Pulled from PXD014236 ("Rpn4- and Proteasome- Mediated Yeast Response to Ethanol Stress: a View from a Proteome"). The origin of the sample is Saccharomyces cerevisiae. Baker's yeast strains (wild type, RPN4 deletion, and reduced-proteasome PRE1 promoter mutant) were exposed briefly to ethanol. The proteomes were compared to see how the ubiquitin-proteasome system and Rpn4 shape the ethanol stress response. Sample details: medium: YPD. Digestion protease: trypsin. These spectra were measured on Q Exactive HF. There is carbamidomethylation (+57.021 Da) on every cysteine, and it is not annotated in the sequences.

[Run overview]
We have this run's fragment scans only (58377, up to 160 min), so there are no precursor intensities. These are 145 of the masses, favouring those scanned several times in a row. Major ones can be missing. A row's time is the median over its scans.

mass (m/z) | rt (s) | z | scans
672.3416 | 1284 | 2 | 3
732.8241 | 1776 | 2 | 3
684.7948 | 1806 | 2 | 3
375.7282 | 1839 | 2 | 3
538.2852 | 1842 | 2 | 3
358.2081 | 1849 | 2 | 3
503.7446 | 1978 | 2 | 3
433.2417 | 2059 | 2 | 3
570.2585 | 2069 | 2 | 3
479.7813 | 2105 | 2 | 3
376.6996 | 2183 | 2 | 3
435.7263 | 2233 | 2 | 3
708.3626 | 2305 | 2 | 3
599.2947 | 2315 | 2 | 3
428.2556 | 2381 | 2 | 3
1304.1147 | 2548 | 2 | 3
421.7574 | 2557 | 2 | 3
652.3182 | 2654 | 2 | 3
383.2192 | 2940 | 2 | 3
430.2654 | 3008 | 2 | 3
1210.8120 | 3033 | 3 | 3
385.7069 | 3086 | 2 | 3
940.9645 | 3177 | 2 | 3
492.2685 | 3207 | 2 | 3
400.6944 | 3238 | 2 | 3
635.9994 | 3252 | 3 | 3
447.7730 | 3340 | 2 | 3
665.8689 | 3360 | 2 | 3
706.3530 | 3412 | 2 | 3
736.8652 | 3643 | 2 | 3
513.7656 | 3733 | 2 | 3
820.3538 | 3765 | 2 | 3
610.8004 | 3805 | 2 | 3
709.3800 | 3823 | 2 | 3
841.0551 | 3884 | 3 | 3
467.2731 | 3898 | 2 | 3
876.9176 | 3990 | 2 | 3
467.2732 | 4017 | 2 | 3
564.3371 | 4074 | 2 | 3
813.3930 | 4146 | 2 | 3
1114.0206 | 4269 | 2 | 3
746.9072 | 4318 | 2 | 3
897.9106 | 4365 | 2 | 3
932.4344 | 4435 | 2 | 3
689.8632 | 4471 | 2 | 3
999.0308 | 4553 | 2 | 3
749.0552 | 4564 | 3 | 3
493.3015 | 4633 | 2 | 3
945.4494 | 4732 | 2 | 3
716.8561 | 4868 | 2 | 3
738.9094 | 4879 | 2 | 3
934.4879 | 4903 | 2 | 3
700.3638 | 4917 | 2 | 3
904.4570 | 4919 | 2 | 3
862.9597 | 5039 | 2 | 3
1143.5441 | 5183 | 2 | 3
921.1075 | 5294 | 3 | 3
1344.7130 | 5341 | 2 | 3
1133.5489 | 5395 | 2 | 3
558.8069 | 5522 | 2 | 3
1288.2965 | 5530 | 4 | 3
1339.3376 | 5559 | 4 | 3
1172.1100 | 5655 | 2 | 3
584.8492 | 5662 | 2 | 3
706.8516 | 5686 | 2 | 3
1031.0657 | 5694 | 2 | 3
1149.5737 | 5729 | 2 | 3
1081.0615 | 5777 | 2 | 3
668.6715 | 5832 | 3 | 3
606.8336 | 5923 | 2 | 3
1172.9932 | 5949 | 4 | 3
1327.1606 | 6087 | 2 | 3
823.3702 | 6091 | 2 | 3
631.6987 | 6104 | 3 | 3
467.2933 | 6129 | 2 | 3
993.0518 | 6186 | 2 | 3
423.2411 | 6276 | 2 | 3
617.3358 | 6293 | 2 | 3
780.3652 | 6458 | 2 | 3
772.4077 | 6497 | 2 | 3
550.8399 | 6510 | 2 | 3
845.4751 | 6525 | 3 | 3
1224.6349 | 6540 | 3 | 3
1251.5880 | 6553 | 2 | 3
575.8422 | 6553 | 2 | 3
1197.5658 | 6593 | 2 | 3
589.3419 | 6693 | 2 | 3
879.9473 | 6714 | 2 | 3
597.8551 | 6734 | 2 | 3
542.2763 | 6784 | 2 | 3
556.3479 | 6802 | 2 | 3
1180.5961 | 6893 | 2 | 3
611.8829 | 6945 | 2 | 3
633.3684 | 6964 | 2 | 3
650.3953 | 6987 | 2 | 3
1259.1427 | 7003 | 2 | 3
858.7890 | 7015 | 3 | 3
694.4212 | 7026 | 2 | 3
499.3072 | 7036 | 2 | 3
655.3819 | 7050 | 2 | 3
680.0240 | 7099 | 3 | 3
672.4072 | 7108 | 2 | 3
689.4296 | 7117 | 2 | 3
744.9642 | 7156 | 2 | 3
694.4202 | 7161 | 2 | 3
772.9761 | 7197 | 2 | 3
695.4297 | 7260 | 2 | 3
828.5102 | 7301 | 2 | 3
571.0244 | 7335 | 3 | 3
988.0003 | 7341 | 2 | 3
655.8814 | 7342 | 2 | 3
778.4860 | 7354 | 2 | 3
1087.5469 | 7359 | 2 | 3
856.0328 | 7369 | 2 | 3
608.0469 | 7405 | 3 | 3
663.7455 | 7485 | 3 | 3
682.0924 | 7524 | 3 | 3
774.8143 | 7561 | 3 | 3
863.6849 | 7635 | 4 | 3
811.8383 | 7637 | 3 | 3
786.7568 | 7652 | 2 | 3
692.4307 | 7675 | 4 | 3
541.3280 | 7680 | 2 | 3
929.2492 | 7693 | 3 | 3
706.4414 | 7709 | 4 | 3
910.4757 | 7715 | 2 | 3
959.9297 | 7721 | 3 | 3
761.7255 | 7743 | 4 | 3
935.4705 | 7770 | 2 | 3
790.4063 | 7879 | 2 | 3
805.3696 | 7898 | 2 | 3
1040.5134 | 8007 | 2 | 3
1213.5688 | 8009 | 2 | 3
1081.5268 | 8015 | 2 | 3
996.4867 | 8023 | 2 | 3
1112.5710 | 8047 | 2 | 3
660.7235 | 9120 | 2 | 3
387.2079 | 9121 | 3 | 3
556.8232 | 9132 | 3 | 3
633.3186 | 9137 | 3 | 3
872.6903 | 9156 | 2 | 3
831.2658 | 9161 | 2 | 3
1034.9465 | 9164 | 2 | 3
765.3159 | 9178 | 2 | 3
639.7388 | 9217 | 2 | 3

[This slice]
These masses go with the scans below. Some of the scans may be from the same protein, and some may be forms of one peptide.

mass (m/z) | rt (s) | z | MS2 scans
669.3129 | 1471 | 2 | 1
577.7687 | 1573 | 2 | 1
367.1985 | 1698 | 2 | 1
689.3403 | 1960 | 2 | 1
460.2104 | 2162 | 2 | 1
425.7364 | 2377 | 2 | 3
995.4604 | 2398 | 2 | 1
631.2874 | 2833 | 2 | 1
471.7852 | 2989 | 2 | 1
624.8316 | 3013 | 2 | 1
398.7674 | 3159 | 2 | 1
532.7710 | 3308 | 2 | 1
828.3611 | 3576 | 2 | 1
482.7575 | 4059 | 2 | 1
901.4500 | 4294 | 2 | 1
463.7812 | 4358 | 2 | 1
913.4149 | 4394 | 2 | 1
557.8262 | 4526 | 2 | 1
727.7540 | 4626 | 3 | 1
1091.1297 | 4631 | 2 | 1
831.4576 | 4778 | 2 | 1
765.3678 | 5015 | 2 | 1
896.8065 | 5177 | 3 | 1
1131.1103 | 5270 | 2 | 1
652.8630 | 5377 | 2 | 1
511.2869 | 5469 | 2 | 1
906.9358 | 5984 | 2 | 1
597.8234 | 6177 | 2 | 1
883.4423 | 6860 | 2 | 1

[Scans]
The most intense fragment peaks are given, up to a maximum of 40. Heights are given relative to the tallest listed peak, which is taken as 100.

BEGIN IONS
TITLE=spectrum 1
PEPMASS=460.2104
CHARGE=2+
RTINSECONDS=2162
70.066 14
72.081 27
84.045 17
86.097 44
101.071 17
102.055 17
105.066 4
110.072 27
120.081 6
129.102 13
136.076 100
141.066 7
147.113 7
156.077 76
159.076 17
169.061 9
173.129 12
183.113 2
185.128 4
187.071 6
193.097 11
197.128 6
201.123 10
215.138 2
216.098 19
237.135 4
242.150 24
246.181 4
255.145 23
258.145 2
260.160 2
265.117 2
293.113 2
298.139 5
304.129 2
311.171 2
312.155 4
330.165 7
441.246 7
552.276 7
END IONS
Leading candidate: EGYESVVH
Estimated confidence: confident
Not ruled out: n/a
Protein: Phosphatidylinositol-3-phosphatase SAC1 (SAC1, P32368)
Labelled peaks: 156.077 [y1], 255.145 [y2], 441.246 [y4], 187.071 [b2], 237.135 [y2-H2O], 552.276 [y5-H2O], 169.061 [b2-H2O], 102.055 [a1], 159.076 [a2], 265.117 [YE-CO internal], 293.113 [YE internal], 72.081 [immonium V], 84.045 [immonium E-H2O], 110.072 [immonium H], 136.076 [immonium Y]

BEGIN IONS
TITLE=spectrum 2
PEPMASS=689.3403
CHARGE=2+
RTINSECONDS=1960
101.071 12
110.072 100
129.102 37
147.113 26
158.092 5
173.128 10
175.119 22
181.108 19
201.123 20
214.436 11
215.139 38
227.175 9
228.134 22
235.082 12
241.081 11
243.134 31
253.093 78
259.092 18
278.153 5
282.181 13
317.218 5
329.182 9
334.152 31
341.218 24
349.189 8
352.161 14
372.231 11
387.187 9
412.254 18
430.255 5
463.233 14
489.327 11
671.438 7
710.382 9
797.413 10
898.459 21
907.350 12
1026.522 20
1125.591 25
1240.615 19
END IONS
Leading candidate: HDVQTSYGTTLR
Estimated confidence: confident
Not ruled out: n/a
Protein: Putative carboxymethylenebutenolidase (YDL086W, Q07505)
Labelled peaks: 175.119 [y1], 710.382 [y6], 797.413 [y7], 898.459 [y8], 1026.522 [y9], 1125.591 [y10], 1240.615 [y11], 253.093 [b2], 352.161 [b3], 158.092 [y1-NH3], 235.082 [b2-H2O], 334.152 [b3-H2O], 215.139 [TL internal], 228.134 [VQ internal], 329.182 [VQT internal], 101.071 [immonium Q], 110.072 [immonium H]

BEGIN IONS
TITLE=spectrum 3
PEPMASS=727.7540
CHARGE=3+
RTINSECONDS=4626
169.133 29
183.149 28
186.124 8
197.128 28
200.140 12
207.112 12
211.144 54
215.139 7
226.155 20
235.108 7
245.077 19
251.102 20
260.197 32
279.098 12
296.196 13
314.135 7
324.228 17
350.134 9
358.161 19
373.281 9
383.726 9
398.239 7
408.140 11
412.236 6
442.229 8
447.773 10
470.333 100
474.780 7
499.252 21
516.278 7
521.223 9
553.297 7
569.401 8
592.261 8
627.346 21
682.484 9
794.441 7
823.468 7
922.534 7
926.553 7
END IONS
Leading candidate: KPTDGKPVVVAYDELVPLIK
Estimated confidence: confident
Not ruled out: n/a
Protein: Clustered mitochondria protein 1 (CLU1, Q03690)
Labelled peaks: 260.197 [y2], 373.281 [y3], 470.333 [y4], 569.401 [y5], 682.484 [y6], 926.553 [y8], 226.155 [b2], 442.229 [b4], 499.252 [b5], 627.346 [b6], 823.468 [b8], 412.236 [b8(2+)], 922.534 [b9], 169.133 [PV-CO internal], 183.149 [PL-CO internal], 186.124 [GK internal], 197.128 [PV internal], 207.112 [AY-CO internal], 211.144 [PL internal], 235.108 [AY internal], 245.077 [DE internal], 251.102 [YD-CO internal], 279.098 [YD internal], 296.196 [PVV internal], 314.135 [PTD internal], 324.228 [PLI internal], 350.134 [AYD internal], 358.161 [DEL internal], 408.140 [YDE internal], 521.223 [YDEL internal]

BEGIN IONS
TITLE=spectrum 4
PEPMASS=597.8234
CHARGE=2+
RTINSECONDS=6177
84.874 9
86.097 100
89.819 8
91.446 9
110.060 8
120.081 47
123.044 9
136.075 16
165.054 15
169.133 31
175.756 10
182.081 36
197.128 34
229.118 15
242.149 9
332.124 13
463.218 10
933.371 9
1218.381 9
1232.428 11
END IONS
Leading candidate: IDSFIQPVIY
Estimated confidence: leaning
Not ruled out: n/a
Protein: Phosphatidylinositol-3-phosphatase SAC1 (SAC1, P32368), if the peptide is right
Labelled peaks: 182.081 [y1], 229.118 [b2], 463.218 [b4], 169.133 [PV-CO internal], 197.128 [PV internal], 242.149 [IQ internal], 86.097 [immonium L/I], 120.081 [immonium F], 136.075 [immonium Y]

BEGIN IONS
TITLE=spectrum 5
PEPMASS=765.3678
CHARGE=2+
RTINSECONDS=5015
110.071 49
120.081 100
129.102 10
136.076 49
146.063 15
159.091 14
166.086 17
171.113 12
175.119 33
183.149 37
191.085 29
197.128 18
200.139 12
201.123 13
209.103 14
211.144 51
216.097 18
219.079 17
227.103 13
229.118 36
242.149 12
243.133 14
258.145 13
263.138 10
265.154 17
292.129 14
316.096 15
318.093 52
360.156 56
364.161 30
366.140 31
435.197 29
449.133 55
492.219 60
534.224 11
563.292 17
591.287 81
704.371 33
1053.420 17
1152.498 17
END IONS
Leading candidate: MSDDIPEHAGVIVF
Estimated confidence: fairly confident
Not ruled out: n/a
Protein: 60S ribosome subunit biogenesis protein NIP7 (NIP7, Q08962)
Labelled peaks: 166.086 [y1], 265.154 [y2], 219.079 [b2], 449.133 [b4], 1053.420 [b10], 1152.498 [b11], 316.096 [b3-H2O], 191.085 [a2], 318.093 [SDD internal], 364.161 [PEH internal], 435.197 [PEHA internal], 492.219 [PEHAG internal], 591.287 [PEHAGV internal], 110.071 [immonium H], 120.081 [immonium F]

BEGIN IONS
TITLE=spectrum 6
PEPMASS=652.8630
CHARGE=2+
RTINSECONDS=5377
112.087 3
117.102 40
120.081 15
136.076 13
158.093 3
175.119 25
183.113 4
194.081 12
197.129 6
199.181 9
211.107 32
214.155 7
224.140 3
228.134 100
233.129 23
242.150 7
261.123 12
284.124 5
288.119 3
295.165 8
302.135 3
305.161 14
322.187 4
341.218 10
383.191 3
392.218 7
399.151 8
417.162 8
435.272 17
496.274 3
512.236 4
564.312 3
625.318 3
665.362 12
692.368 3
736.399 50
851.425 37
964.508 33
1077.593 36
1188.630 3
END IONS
Leading candidate: VQLLDATEIFR
Estimated confidence: confident
Not ruled out: n/a
Protein: ER-derived vesicles protein ERV14 (ERV14, P53173)
Labelled peaks: 175.119 [y1], 322.187 [y2], 435.272 [y3], 564.312 [y4], 665.362 [y5], 736.399 [y6], 851.425 [y7], 964.508 [y8], 1077.593 [y9], 228.134 [b2], 341.218 [b3], 158.093 [y1-NH3], 305.161 [y2-NH3], 1188.630 [y10-NH3], 211.107 [b2-NH3], 214.155 [QL-CO internal], 242.150 [QL internal], 284.124 [ATE-H2O internal], 288.119 [DAT internal], 302.135 [ATE internal], 417.162 [DATE internal], 112.087 [immonium R-NH3], 120.081 [immonium F]

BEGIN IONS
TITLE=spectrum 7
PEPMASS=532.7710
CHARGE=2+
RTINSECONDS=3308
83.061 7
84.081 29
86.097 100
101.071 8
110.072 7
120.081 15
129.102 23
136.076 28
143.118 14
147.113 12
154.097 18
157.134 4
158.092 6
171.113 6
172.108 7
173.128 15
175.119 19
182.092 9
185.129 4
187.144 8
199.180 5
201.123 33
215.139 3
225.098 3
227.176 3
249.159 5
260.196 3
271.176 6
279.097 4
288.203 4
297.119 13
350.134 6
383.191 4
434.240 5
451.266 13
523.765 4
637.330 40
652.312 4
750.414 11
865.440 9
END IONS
Leading candidate: QADIGEYLR
Estimated confidence: confident
Not ruled out: n/a
Protein: 60S ribosome subunit biogenesis protein NIP7 (NIP7, Q08962)
Labelled peaks: 175.119 [y1], 288.203 [y2], 451.266 [y3], 637.330 [y5], 750.414 [y6], 865.440 [y7], 158.092 [y1-NH3], 271.176 [y2-NH3], 434.240 [y3-NH3], 182.092 [b2-H2O], 297.119 [b3-H2O], 101.071 [a1], 172.108 [a2], 523.765 [parent-H2O(2+)], 143.118 [IG-CO internal], 171.113 [IG internal], 350.134 [GEY internal], 86.097 [immonium L/I], 136.076 [immonium Y]

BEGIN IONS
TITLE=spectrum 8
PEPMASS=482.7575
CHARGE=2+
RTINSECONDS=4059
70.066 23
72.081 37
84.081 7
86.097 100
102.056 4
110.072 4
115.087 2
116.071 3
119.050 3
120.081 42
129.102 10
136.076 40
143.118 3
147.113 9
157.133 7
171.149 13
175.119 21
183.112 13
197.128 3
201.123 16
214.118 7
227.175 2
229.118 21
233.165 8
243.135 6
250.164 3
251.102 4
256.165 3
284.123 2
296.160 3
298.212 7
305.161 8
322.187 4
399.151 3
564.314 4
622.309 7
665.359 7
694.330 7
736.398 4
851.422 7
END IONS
Compared with scan 6, the neutral mass is about 340.21 Da lighter. Recurring here: that scan's y1, y2, y4, y5, y6 and y7.
Leading candidate: LDATEIFR
Estimated confidence: confident
Not ruled out: n/a
Protein: ER-derived vesicles protein ERV14 (ERV14, P53173)
Labelled peaks: 175.119 [y1], 322.187 [y2], 564.314 [y4], 665.359 [y5], 736.398 [y6], 851.422 [y7], 229.118 [b2], 305.161 [y2-NH3], 201.123 [a2], 243.135 [EI internal], 86.097 [immonium L/I], 102.056 [immonium E], 120.081 [immonium F]

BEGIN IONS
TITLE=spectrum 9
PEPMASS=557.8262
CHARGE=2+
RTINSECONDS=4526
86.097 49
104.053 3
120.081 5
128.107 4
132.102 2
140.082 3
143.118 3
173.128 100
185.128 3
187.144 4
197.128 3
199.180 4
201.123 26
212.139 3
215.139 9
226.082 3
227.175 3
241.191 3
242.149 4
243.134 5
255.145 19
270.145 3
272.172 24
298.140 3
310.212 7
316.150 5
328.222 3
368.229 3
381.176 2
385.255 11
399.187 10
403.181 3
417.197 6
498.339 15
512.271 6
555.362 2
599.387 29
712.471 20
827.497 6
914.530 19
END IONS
Leading candidate: SLSDLTIIPR
Estimated confidence: confident
Not ruled out: n/a
Protein: Clustered mitochondria protein 1 (CLU1, Q03690)
Labelled peaks: 272.172 [y2], 385.255 [y3], 498.339 [y4], 599.387 [y5], 712.471 [y6], 827.497 [y7], 914.530 [y8], 201.123 [b2], 403.181 [b4], 255.145 [y2-NH3], 368.229 [y3-NH3], 270.145 [b3-H2O], 173.128 [a2], 187.144 [LT-CO internal], 197.128 [LT-H2O internal], 199.180 [II-CO internal], 215.139 [LT internal], 227.175 [II internal], 298.140 [LSD-H2O internal], 310.212 [LTI-H2O internal], 316.150 [LSD internal], 328.222 [LTI internal], 417.197 [SDLT internal], 86.097 [immonium L/I]

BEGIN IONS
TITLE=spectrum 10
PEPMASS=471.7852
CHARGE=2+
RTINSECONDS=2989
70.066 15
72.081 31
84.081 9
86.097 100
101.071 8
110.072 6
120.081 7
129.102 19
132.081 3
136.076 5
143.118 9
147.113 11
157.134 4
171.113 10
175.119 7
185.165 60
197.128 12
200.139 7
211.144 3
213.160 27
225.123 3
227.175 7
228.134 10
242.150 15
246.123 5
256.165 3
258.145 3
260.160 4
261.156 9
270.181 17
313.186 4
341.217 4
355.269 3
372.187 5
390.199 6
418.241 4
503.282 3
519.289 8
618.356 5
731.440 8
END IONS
Leading candidate: VINLIEGGK
Estimated confidence: confident
Not ruled out: n/a
Protein: E3 ubiquitin-protein ligase TOM1 (TOM1, Q03280)
Labelled peaks: 147.113 [y1], 261.156 [y3], 390.199 [y4], 503.282 [y5], 213.160 [b2], 129.102 [y1-H2O], 372.187 [y4-H2O], 185.165 [a2], 200.139 [IN-CO internal], 227.175 [LI internal], 228.134 [IN internal], 341.217 [INL internal], 72.081 [immonium V], 84.081 [immonium K-NH3], 86.097 [immonium L/I]

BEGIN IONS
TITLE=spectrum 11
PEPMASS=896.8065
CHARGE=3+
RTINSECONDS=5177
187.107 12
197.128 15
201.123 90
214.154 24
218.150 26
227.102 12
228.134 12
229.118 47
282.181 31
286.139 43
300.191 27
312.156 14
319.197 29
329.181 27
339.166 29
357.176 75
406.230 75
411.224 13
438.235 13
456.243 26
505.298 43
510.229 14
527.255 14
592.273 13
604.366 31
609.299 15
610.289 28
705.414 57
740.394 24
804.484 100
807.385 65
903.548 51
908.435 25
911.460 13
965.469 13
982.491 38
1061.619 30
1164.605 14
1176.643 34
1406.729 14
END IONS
Leading candidate: no confident match

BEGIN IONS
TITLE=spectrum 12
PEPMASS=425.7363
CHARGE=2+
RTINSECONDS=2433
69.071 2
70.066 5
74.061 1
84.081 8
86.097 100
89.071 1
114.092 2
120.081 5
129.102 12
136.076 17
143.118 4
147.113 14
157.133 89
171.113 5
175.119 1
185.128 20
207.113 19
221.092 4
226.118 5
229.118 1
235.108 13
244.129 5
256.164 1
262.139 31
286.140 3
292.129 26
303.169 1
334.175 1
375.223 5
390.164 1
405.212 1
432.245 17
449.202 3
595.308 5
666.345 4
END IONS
Leading candidate: LAYQLDK
Estimated confidence: fairly confident
Not ruled out: n/a
Protein: U3 small nucleolar ribonucleoprotein protein LCP5 (LCP5, P40079)
Labelled peaks: 147.113 [y1], 262.139 [y2], 375.223 [y3], 666.345 [y5], 185.128 [b2], 129.102 [y1-H2O], 244.129 [y2-H2O], 157.133 [a2], 207.113 [AY-CO internal], 229.118 [LD internal], 235.108 [AY internal], 292.129 [YQ internal], 405.212 [YQL internal], 84.081 [immonium K-NH3], 86.097 [immonium L/I], 136.076 [immonium Y]

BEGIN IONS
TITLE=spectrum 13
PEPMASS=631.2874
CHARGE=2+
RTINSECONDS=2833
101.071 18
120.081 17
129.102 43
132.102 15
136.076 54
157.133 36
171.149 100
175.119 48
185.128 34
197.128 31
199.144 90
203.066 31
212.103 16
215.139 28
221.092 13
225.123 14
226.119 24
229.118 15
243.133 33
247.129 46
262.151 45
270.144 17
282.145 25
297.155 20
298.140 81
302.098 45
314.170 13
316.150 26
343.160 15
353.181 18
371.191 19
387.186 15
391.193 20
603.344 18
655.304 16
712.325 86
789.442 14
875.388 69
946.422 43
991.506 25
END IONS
Leading candidate: DSLAYGYTESR
Estimated confidence: confident
Not ruled out: n/a
Protein: Clustered mitochondria protein 1 (CLU1, Q03690)
Labelled peaks: 175.119 [y1], 262.151 [y2], 391.193 [y3], 655.304 [y5], 712.325 [y6], 875.388 [y7], 946.422 [y8], 203.066 [b2], 316.150 [b3], 387.186 [b4], 298.140 [b3-H2O], 157.133 [LA-CO internal], 185.128 [LA internal], 221.092 [YG internal], 136.076 [immonium Y]

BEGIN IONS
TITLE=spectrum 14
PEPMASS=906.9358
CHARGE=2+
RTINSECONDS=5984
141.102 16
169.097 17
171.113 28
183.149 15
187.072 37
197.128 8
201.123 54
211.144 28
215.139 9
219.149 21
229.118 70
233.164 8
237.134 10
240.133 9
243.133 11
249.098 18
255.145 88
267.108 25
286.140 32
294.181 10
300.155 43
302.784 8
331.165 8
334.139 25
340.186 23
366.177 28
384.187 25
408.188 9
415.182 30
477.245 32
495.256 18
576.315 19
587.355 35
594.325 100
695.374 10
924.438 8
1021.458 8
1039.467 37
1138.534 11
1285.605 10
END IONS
Leading candidate: IDLGEFVDDNTPLEHV
Estimated confidence: confident
Not ruled out: n/a
Protein: Putative carboxymethylenebutenolidase (YDL086W, Q07505)
Labelled peaks: 255.145 [y2], 384.187 [y3], 594.325 [y5], 695.374 [y6], 924.438 [y8], 1039.467 [y9], 1138.534 [y10], 1285.605 [y11], 229.118 [b2], 237.134 [y2-H2O], 366.177 [y3-H2O], 576.315 [y5-H2O], 1021.458 [y9-H2O], 201.123 [a2], 171.113 [LG internal], 183.149 [PL-CO internal], 187.072 [GE internal], 211.144 [PL internal], 215.139 [LE-CO internal], 243.133 [LE internal], 249.098 [EH-H2O internal], 267.108 [EH internal], 286.140 [DLG internal], 300.155 [LGE internal], 334.139 [GEF internal], 340.186 [PLE internal], 415.182 [DLGE internal], 477.245 [PLEH internal]

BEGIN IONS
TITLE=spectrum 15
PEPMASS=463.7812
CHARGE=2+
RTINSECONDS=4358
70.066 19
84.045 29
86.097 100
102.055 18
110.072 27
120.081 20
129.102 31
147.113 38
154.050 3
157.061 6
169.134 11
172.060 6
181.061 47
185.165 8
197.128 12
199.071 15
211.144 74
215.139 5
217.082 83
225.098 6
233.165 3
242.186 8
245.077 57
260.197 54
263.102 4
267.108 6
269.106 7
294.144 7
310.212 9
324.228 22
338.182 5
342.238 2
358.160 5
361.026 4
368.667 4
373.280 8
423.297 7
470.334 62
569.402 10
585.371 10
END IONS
Compared with scan 3, this peptide measures about 1254.69 Da lighter. Recurring here: scan 3's y2, y3, y4 and y5.
Leading candidate: DELVPLIK
Estimated confidence: confident
Not ruled out: n/a
Protein: Clustered mitochondria protein 1 (CLU1, Q03690)
Labelled peaks: 147.113 [y1], 260.197 [y2], 373.280 [y3], 470.334 [y4], 569.402 [y5], 245.077 [b2], 358.160 [b3], 129.102 [y1-H2O], 242.186 [y2-H2O], 217.082 [a2], 169.134 [VP-CO internal], 197.128 [VP internal], 211.144 [PL internal], 310.212 [LVP internal], 324.228 [PLI internal], 423.297 [LVPL internal], 70.066 [immonium P], 84.045 [immonium E-H2O], 86.097 [immonium L/I], 102.055 [immonium E]

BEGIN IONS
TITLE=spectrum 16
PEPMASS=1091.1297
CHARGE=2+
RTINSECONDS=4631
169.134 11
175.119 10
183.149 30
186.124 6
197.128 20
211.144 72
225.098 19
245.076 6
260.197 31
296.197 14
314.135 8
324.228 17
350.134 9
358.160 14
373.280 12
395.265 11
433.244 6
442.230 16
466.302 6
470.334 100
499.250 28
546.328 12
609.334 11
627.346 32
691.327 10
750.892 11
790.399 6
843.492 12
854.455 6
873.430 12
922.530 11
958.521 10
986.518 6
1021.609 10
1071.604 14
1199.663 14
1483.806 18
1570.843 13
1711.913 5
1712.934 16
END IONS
Same neutral mass as scan 3, in a different charge state and at about the same time. Recurring here: scan 3's b4, b5, b6, b9, y2, y3 and y4.
Leading candidate: KPTDGKPVVVAYDELVPLIK
Estimated confidence: fairly confident
Not ruled out: n/a
Protein: Clustered mitochondria protein 1 (CLU1, Q03690)
Labelled peaks: 260.197 [y2], 373.280 [y3], 470.334 [y4], 442.230 [b4], 499.250 [b5], 627.346 [b6], 922.530 [b9], 1021.609 [b10], 1711.913 [b16], 1071.604 [y9-H2O], 609.334 [b6-H2O], 296.197 [PVV internal], 314.135 [PTD internal], 324.228 [PLI internal], 350.134 [AYD internal], 358.160 [DEL internal], 395.265 [PVVV internal], 433.244 [VVAY internal], 466.302 [PVVVA internal]

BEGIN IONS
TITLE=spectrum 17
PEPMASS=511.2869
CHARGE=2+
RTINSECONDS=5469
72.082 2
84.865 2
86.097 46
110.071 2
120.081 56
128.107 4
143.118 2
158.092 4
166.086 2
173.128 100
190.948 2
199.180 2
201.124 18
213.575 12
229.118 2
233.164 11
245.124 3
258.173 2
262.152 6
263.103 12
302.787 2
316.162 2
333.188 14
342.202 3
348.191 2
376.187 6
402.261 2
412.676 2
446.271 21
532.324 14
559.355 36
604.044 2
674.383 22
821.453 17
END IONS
Leading candidate: SLFDLIASR
Estimated confidence: confident
Not ruled out: n/a
Protein: Clustered mitochondria protein 1 (CLU1, Q03690)
Labelled peaks: 262.152 [y2], 333.188 [y3], 446.271 [y4], 559.355 [y5], 674.383 [y6], 821.453 [y7], 201.124 [b2], 348.191 [b3], 158.092 [y1-NH3], 245.124 [y2-NH3], 316.162 [y3-NH3], 173.128 [a2], 229.118 [DL internal], 263.103 [FD internal], 342.202 [DLI internal], 376.187 [LFD internal], 86.097 [immonium L/I], 120.081 [immonium F]

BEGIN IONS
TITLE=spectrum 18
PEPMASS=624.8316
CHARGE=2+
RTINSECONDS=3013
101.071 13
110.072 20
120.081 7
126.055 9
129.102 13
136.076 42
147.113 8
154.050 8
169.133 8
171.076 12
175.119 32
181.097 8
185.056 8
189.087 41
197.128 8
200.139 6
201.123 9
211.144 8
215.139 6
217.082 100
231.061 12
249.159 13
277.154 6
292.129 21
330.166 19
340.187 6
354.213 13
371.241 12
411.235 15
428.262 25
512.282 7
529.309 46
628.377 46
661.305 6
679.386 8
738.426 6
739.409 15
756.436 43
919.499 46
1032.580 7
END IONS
Leading candidate: SEIYQVTGPVR
Estimated confidence: confident
Not ruled out: n/a
Protein: Putative carboxymethylenebutenolidase (YDL086W, Q07505)
Labelled peaks: 175.119 [y1], 371.241 [y3], 428.262 [y4], 529.309 [y5], 628.377 [y6], 756.436 [y7], 919.499 [y8], 1032.580 [y9], 217.082 [b2], 330.166 [b3], 354.213 [y3-NH3], 411.235 [y4-NH3], 512.282 [y5-NH3], 738.426 [y7-H2O], 739.409 [y7-NH3], 189.087 [a2], 169.133 [PV-CO internal], 197.128 [PV internal], 201.123 [VT internal], 249.159 [IY-CO internal], 277.154 [IY internal], 292.129 [YQ internal], 101.071 [immonium Q], 136.076 [immonium Y]

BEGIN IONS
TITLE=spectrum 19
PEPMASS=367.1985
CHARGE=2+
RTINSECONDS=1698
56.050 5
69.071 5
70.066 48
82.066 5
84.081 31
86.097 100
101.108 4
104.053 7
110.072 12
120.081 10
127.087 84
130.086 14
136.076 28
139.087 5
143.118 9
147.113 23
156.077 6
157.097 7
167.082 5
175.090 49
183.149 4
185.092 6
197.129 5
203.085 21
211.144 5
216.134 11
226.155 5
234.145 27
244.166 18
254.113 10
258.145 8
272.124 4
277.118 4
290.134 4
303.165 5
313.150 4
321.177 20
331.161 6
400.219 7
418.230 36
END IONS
Leading candidate: AMIPSSK
Estimated confidence: confident
Not ruled out: n/a
Protein: Clustered mitochondria protein 1 (CLU1, Q03690)
Labelled peaks: 147.113 [y1], 234.145 [y2], 321.177 [y3], 418.230 [y4], 203.085 [b2], 130.086 [y1-NH3], 216.134 [y2-H2O], 303.165 [y3-H2O], 400.219 [y4-H2O], 175.090 [a2], 157.097 [PS-CO internal], 167.082 [PS-H2O internal], 183.149 [IP-CO internal], 185.092 [PS internal], 211.144 [IP internal], 254.113 [PSS-H2O internal], 272.124 [PSS internal], 70.066 [immonium P], 84.081 [immonium K-NH3], 86.097 [immonium L/I], 101.108 [immonium K], 104.053 [immonium M]

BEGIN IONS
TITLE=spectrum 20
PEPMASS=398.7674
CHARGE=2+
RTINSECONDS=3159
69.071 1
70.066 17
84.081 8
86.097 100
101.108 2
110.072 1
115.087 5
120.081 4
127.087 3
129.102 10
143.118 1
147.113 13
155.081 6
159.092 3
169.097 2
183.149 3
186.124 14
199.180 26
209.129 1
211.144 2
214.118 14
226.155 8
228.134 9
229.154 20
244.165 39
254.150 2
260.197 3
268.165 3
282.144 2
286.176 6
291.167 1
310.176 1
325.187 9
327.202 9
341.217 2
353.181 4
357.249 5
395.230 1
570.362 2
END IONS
Leading candidate: LNLVPIK
Estimated confidence: doubtful
Not ruled out: n/a
Protein: Protein RIF2 (RIF2, Q06208), if the peptide is right
Labelled peaks: 147.113 [y1], 260.197 [y2], 357.249 [y3], 228.134 [b2], 341.217 [b3], 129.102 [y1-H2O], 183.149 [PI-CO internal], 211.144 [PI internal], 327.202 [NLV internal], 70.066 [immonium P], 84.081 [immonium K-NH3], 86.097 [immonium L/I], 101.108 [immonium K]

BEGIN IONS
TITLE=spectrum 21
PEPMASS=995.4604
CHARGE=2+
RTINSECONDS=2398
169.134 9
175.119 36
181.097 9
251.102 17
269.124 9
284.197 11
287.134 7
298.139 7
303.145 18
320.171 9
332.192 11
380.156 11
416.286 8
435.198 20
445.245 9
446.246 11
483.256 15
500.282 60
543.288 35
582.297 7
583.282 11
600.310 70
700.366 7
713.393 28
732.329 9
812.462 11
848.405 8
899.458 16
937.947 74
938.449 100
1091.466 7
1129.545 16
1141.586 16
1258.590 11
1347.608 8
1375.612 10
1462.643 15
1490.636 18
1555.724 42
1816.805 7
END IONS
Leading candidate: QNFDNIEETGNRYPHR
Estimated confidence: fairly confident
Not ruled out: n/a
Protein: Clustered mitochondria protein 1 (CLU1, Q03690)
Labelled peaks: 175.119 [y1], 899.458 [y7], 1129.545 [y9], 1258.590 [y10], 732.329 [b6], 1091.466 [b9]

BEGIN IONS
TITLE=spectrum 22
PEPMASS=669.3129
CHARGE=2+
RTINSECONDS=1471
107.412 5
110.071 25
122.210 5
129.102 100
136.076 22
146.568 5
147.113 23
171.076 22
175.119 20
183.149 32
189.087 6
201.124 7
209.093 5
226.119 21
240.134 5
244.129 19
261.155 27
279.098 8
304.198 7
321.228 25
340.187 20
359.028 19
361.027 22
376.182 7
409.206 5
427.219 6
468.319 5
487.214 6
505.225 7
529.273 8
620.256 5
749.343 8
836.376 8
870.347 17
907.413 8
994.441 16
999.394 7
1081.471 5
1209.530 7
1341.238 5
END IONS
Leading candidate: KPLESYDEDNK
Estimated confidence: confident
Not ruled out: n/a
Protein: Putative carboxymethylenebutenolidase (YDL086W, Q07505)
Labelled peaks: 147.113 [y1], 261.155 [y2], 376.182 [y3], 505.225 [y4], 620.256 [y5], 870.347 [y7], 999.394 [y8], 1209.530 [y10], 129.102 [y1-H2O], 244.129 [y2-NH3], 487.214 [y4-H2O], 321.228 [b3-H2O], 340.187 [PLE internal], 427.219 [PLES internal], 136.076 [immonium Y]

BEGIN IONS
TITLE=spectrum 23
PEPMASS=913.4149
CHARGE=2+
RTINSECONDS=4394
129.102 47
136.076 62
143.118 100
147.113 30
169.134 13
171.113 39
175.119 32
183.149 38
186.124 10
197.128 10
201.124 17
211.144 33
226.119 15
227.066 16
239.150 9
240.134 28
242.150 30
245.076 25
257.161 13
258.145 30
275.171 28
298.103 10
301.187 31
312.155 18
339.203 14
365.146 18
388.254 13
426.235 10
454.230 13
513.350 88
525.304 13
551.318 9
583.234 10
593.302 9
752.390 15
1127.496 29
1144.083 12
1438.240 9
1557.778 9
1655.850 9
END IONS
Leading candidate: GIEDANVDEMSNYLQK
Estimated confidence: fairly confident
Not ruled out: n/a
Protein: Clustered mitochondria protein 1 (CLU1, Q03690)
Labelled peaks: 147.113 [y1], 275.171 [y2], 388.254 [y3], 551.318 [y4], 752.390 [y6], 1127.496 [y9], 171.113 [b2], 129.102 [y1-H2O], 257.161 [y2-H2O], 258.145 [y2-NH3], 583.234 [b6-NH3], 143.118 [a2], 365.146 [SNY internal], 136.076 [immonium Y]

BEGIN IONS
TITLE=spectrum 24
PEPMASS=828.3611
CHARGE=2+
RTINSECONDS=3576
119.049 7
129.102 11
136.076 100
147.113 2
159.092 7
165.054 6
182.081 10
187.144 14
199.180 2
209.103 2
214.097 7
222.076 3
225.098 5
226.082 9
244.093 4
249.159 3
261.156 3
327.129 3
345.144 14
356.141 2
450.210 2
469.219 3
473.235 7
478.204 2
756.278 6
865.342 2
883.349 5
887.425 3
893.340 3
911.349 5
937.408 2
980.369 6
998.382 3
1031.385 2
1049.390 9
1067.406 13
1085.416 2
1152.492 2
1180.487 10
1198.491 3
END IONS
Leading candidate: ENTDENAHSSLIYY
Estimated confidence: confident
Not ruled out: n/a
Protein: Clustered mitochondria protein 1 (CLU1, Q03690)
Labelled peaks: 182.081 [y1], 244.093 [b2], 345.144 [b3], 911.349 [b8], 998.382 [b9], 1085.416 [b10], 1198.491 [b11], 226.082 [b2-H2O], 327.129 [b3-H2O], 756.278 [b7-H2O], 893.340 [b8-H2O], 980.369 [b9-H2O], 1067.406 [b10-H2O], 1180.487 [b11-H2O], 883.349 [a8], 209.103 [AH internal], 225.098 [HS internal], 136.076 [immonium Y]

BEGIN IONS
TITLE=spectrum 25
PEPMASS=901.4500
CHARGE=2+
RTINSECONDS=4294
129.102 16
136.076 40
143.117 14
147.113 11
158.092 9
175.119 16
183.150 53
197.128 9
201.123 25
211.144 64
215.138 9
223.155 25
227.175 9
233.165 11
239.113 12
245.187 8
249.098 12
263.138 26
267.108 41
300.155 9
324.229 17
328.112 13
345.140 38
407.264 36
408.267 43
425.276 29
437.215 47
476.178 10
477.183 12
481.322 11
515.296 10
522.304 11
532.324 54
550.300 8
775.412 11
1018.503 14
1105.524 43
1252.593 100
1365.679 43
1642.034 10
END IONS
Leading candidate: GIEHIFSNENEPLFR
Estimated confidence: confident
Not ruled out: n/a
Protein: E3 ubiquitin-protein ligase TOM1 (TOM1, Q03280)
Labelled peaks: 175.119 [y1], 532.324 [y4], 775.412 [y6], 1018.503 [y8], 1105.524 [y9], 1252.593 [y10], 1365.679 [y11], 300.155 [b3], 437.215 [b4], 550.300 [b5], 158.092 [y1-NH3], 515.296 [y4-NH3], 143.117 [a2], 522.304 [a5]

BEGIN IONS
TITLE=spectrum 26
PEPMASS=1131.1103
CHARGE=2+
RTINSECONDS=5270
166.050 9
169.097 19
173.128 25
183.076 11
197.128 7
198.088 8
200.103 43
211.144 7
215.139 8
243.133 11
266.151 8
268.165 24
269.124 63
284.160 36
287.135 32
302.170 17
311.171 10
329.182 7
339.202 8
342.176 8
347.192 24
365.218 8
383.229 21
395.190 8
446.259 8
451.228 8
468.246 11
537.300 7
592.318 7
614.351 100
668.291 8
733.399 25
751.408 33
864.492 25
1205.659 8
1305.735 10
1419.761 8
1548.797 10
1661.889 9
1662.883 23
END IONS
Leading candidate: AQSITVLEDVNNILHPAVAEK
Estimated confidence: confident
Not ruled out: n/a
Protein: Clustered mitochondria protein 1 (CLU1, Q03690)
Labelled peaks: 347.192 [y3], 446.259 [y4], 614.351 [y6], 751.408 [y7], 864.492 [y8], 1205.659 [y11], 1419.761 [y13], 1548.797 [y14], 1661.889 [y15], 200.103 [b2], 287.135 [b3], 329.182 [y3-H2O], 733.399 [y7-H2O], 183.076 [b2-NH3], 269.124 [b3-H2O], 169.097 [PA internal], 197.128 [IT-H2O internal], 215.139 [IT internal], 243.133 [LE internal], 268.165 [PAV internal], 284.160 [SIT-H2O internal], 302.170 [SIT internal], 339.202 [PAVA internal], 342.176 [NNI internal], 468.246 [PAVAE internal]

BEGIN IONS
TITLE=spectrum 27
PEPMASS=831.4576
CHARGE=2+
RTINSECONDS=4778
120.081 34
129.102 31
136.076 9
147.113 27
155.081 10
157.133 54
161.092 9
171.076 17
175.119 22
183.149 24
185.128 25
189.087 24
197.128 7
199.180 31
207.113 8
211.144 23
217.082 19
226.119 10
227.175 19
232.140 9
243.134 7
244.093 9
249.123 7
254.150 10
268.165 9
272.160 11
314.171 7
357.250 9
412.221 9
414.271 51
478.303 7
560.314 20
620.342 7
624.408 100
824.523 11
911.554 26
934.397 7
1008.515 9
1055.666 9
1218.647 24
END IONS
Leading candidate: AISTGSSFSSLPLGPIK
Estimated confidence: confident
Not ruled out: n/a
Protein: Clustered mitochondria protein 1 (CLU1, Q03690)
Labelled peaks: 147.113 [y1], 357.250 [y3], 414.271 [y4], 624.408 [y6], 824.523 [y8], 911.554 [y9], 185.128 [b2], 272.160 [b3], 129.102 [y1-H2O], 254.150 [b3-H2O], 412.221 [b5-H2O], 157.133 [a2], 155.081 [GP internal], 161.092 [ST-CO internal], 171.076 [ST-H2O internal], 183.149 [LP-CO internal], 189.087 [ST internal], 211.144 [LP internal], 268.165 [PLG internal], 478.303 [PLGPI internal], 120.081 [immonium F]

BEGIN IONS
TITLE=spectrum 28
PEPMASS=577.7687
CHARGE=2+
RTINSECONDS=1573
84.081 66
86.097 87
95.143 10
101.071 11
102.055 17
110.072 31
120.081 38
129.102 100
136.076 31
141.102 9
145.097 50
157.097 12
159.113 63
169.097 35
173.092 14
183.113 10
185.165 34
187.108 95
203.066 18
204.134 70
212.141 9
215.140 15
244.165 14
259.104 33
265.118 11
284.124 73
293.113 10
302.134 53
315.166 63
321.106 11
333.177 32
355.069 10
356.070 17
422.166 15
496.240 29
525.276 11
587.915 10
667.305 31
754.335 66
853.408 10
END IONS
Leading candidate: VSDVSGNYEGK
Estimated confidence: confident
Not ruled out: n/a
Protein: Clustered mitochondria protein 1 (CLU1, Q03690)
Labelled peaks: 204.134 [y2], 333.177 [y3], 496.240 [y4], 667.305 [y6], 754.335 [y7], 853.408 [y8], 187.108 [b2], 302.134 [b3], 129.102 [y1-H2O], 315.166 [y3-H2O], 169.097 [b2-H2O], 284.124 [b3-H2O], 159.113 [a2], 203.066 [SD internal], 259.104 [SGN internal], 265.118 [YE-CO internal], 293.113 [YE internal], 422.166 [SGNY internal], 84.081 [immonium K-NH3], 102.055 [immonium E], 136.076 [immonium Y]

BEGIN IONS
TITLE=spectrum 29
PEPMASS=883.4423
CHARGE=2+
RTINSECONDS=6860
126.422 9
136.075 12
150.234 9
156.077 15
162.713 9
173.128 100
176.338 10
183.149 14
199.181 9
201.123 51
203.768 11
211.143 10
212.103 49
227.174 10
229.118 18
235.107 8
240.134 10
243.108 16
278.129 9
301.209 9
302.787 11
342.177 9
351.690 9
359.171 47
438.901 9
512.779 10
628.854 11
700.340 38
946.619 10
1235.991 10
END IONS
Leading candidate: unidentified

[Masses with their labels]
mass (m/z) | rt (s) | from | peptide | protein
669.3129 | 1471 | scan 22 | KPLESYDEDNK | YDL086W
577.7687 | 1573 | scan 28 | VSDVSGNYEGK | CLU1
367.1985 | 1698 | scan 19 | AMIPSSK | CLU1
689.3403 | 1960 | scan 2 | HDVQTSYGTTLR | YDL086W
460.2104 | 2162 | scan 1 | EGYESVVH | SAC1
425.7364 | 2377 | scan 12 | LAYQLDK | LCP5
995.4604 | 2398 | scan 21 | QNFDNIEETGNRYPHR | CLU1
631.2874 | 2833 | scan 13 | DSLAYGYTESR | CLU1
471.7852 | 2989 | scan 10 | VINLIEGGK | TOM1
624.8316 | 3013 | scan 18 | SEIYQVTGPVR | YDL086W
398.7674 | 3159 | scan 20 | LNLVPIK (only a guess) | RIF2, if the peptide is right
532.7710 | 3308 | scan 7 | QADIGEYLR | NIP7
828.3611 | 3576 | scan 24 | ENTDENAHSSLIYY | CLU1
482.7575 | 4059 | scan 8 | LDATEIFR | ERV14
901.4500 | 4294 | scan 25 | GIEHIFSNENEPLFR | TOM1
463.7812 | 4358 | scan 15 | DELVPLIK | CLU1
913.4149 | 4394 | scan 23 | GIEDANVDEMSNYLQK | CLU1
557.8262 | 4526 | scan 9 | SLSDLTIIPR | CLU1
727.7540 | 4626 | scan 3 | KPTDGKPVVVAYDELVPLIK | CLU1
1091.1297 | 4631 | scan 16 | KPTDGKPVVVAYDELVPLIK | CLU1
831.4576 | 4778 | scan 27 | AISTGSSFSSLPLGPIK | CLU1
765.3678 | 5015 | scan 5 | MSDDIPEHAGVIVF | NIP7
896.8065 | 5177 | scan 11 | unlabelled | -
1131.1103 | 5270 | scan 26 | AQSITVLEDVNNILHPAVAEK | CLU1
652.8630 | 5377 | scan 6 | VQLLDATEIFR | ERV14
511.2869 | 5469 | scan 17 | SLFDLIASR | CLU1
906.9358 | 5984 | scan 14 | IDLGEFVDDNTPLEHV | YDL086W
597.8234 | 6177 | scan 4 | IDSFIQPVIY (uncertain) | SAC1, if the peptide is right
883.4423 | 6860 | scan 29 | unlabelled | -

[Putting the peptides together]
- Scans 2, 14, 18 and 22: 4 peptides of Putative carboxymethylenebutenolidase (YDL086W, Q07505). These scans cover residues 8-19, 42-52, 97-107 and 257-272 of its 273 residues.
- Scans 3, 9, 13, 15, 16, 17, 19, 21, 23, 24, 26, 27 and 28: 12 peptides of Clustered mitochondria protein 1 (CLU1, Q03690). These scans cover residues 61-67, 138-154, 276-298, 433-443, 598-613, 657-672, 791-810, 959-968, 1002-1022 and 1143-1153 of its 1277 residues.
- Scans 5 and 7: 2 peptides of 60S ribosome subunit biogenesis protein NIP7 (NIP7, Q08962). These scans cover residues 121-134 and 166-174 of its 181 residues.
- Scans 6 and 8: 2 peptides of ER-derived vesicles protein ERV14 (ERV14, P53173). These scans cover residues 89-99 of its 138 residues.
- Scans 10 and 25: 2 peptides of E3 ubiquitin-protein ligase TOM1 (TOM1, Q03280). These scans cover residues 2113-2127 and 3080-3088 of its 3268 residues.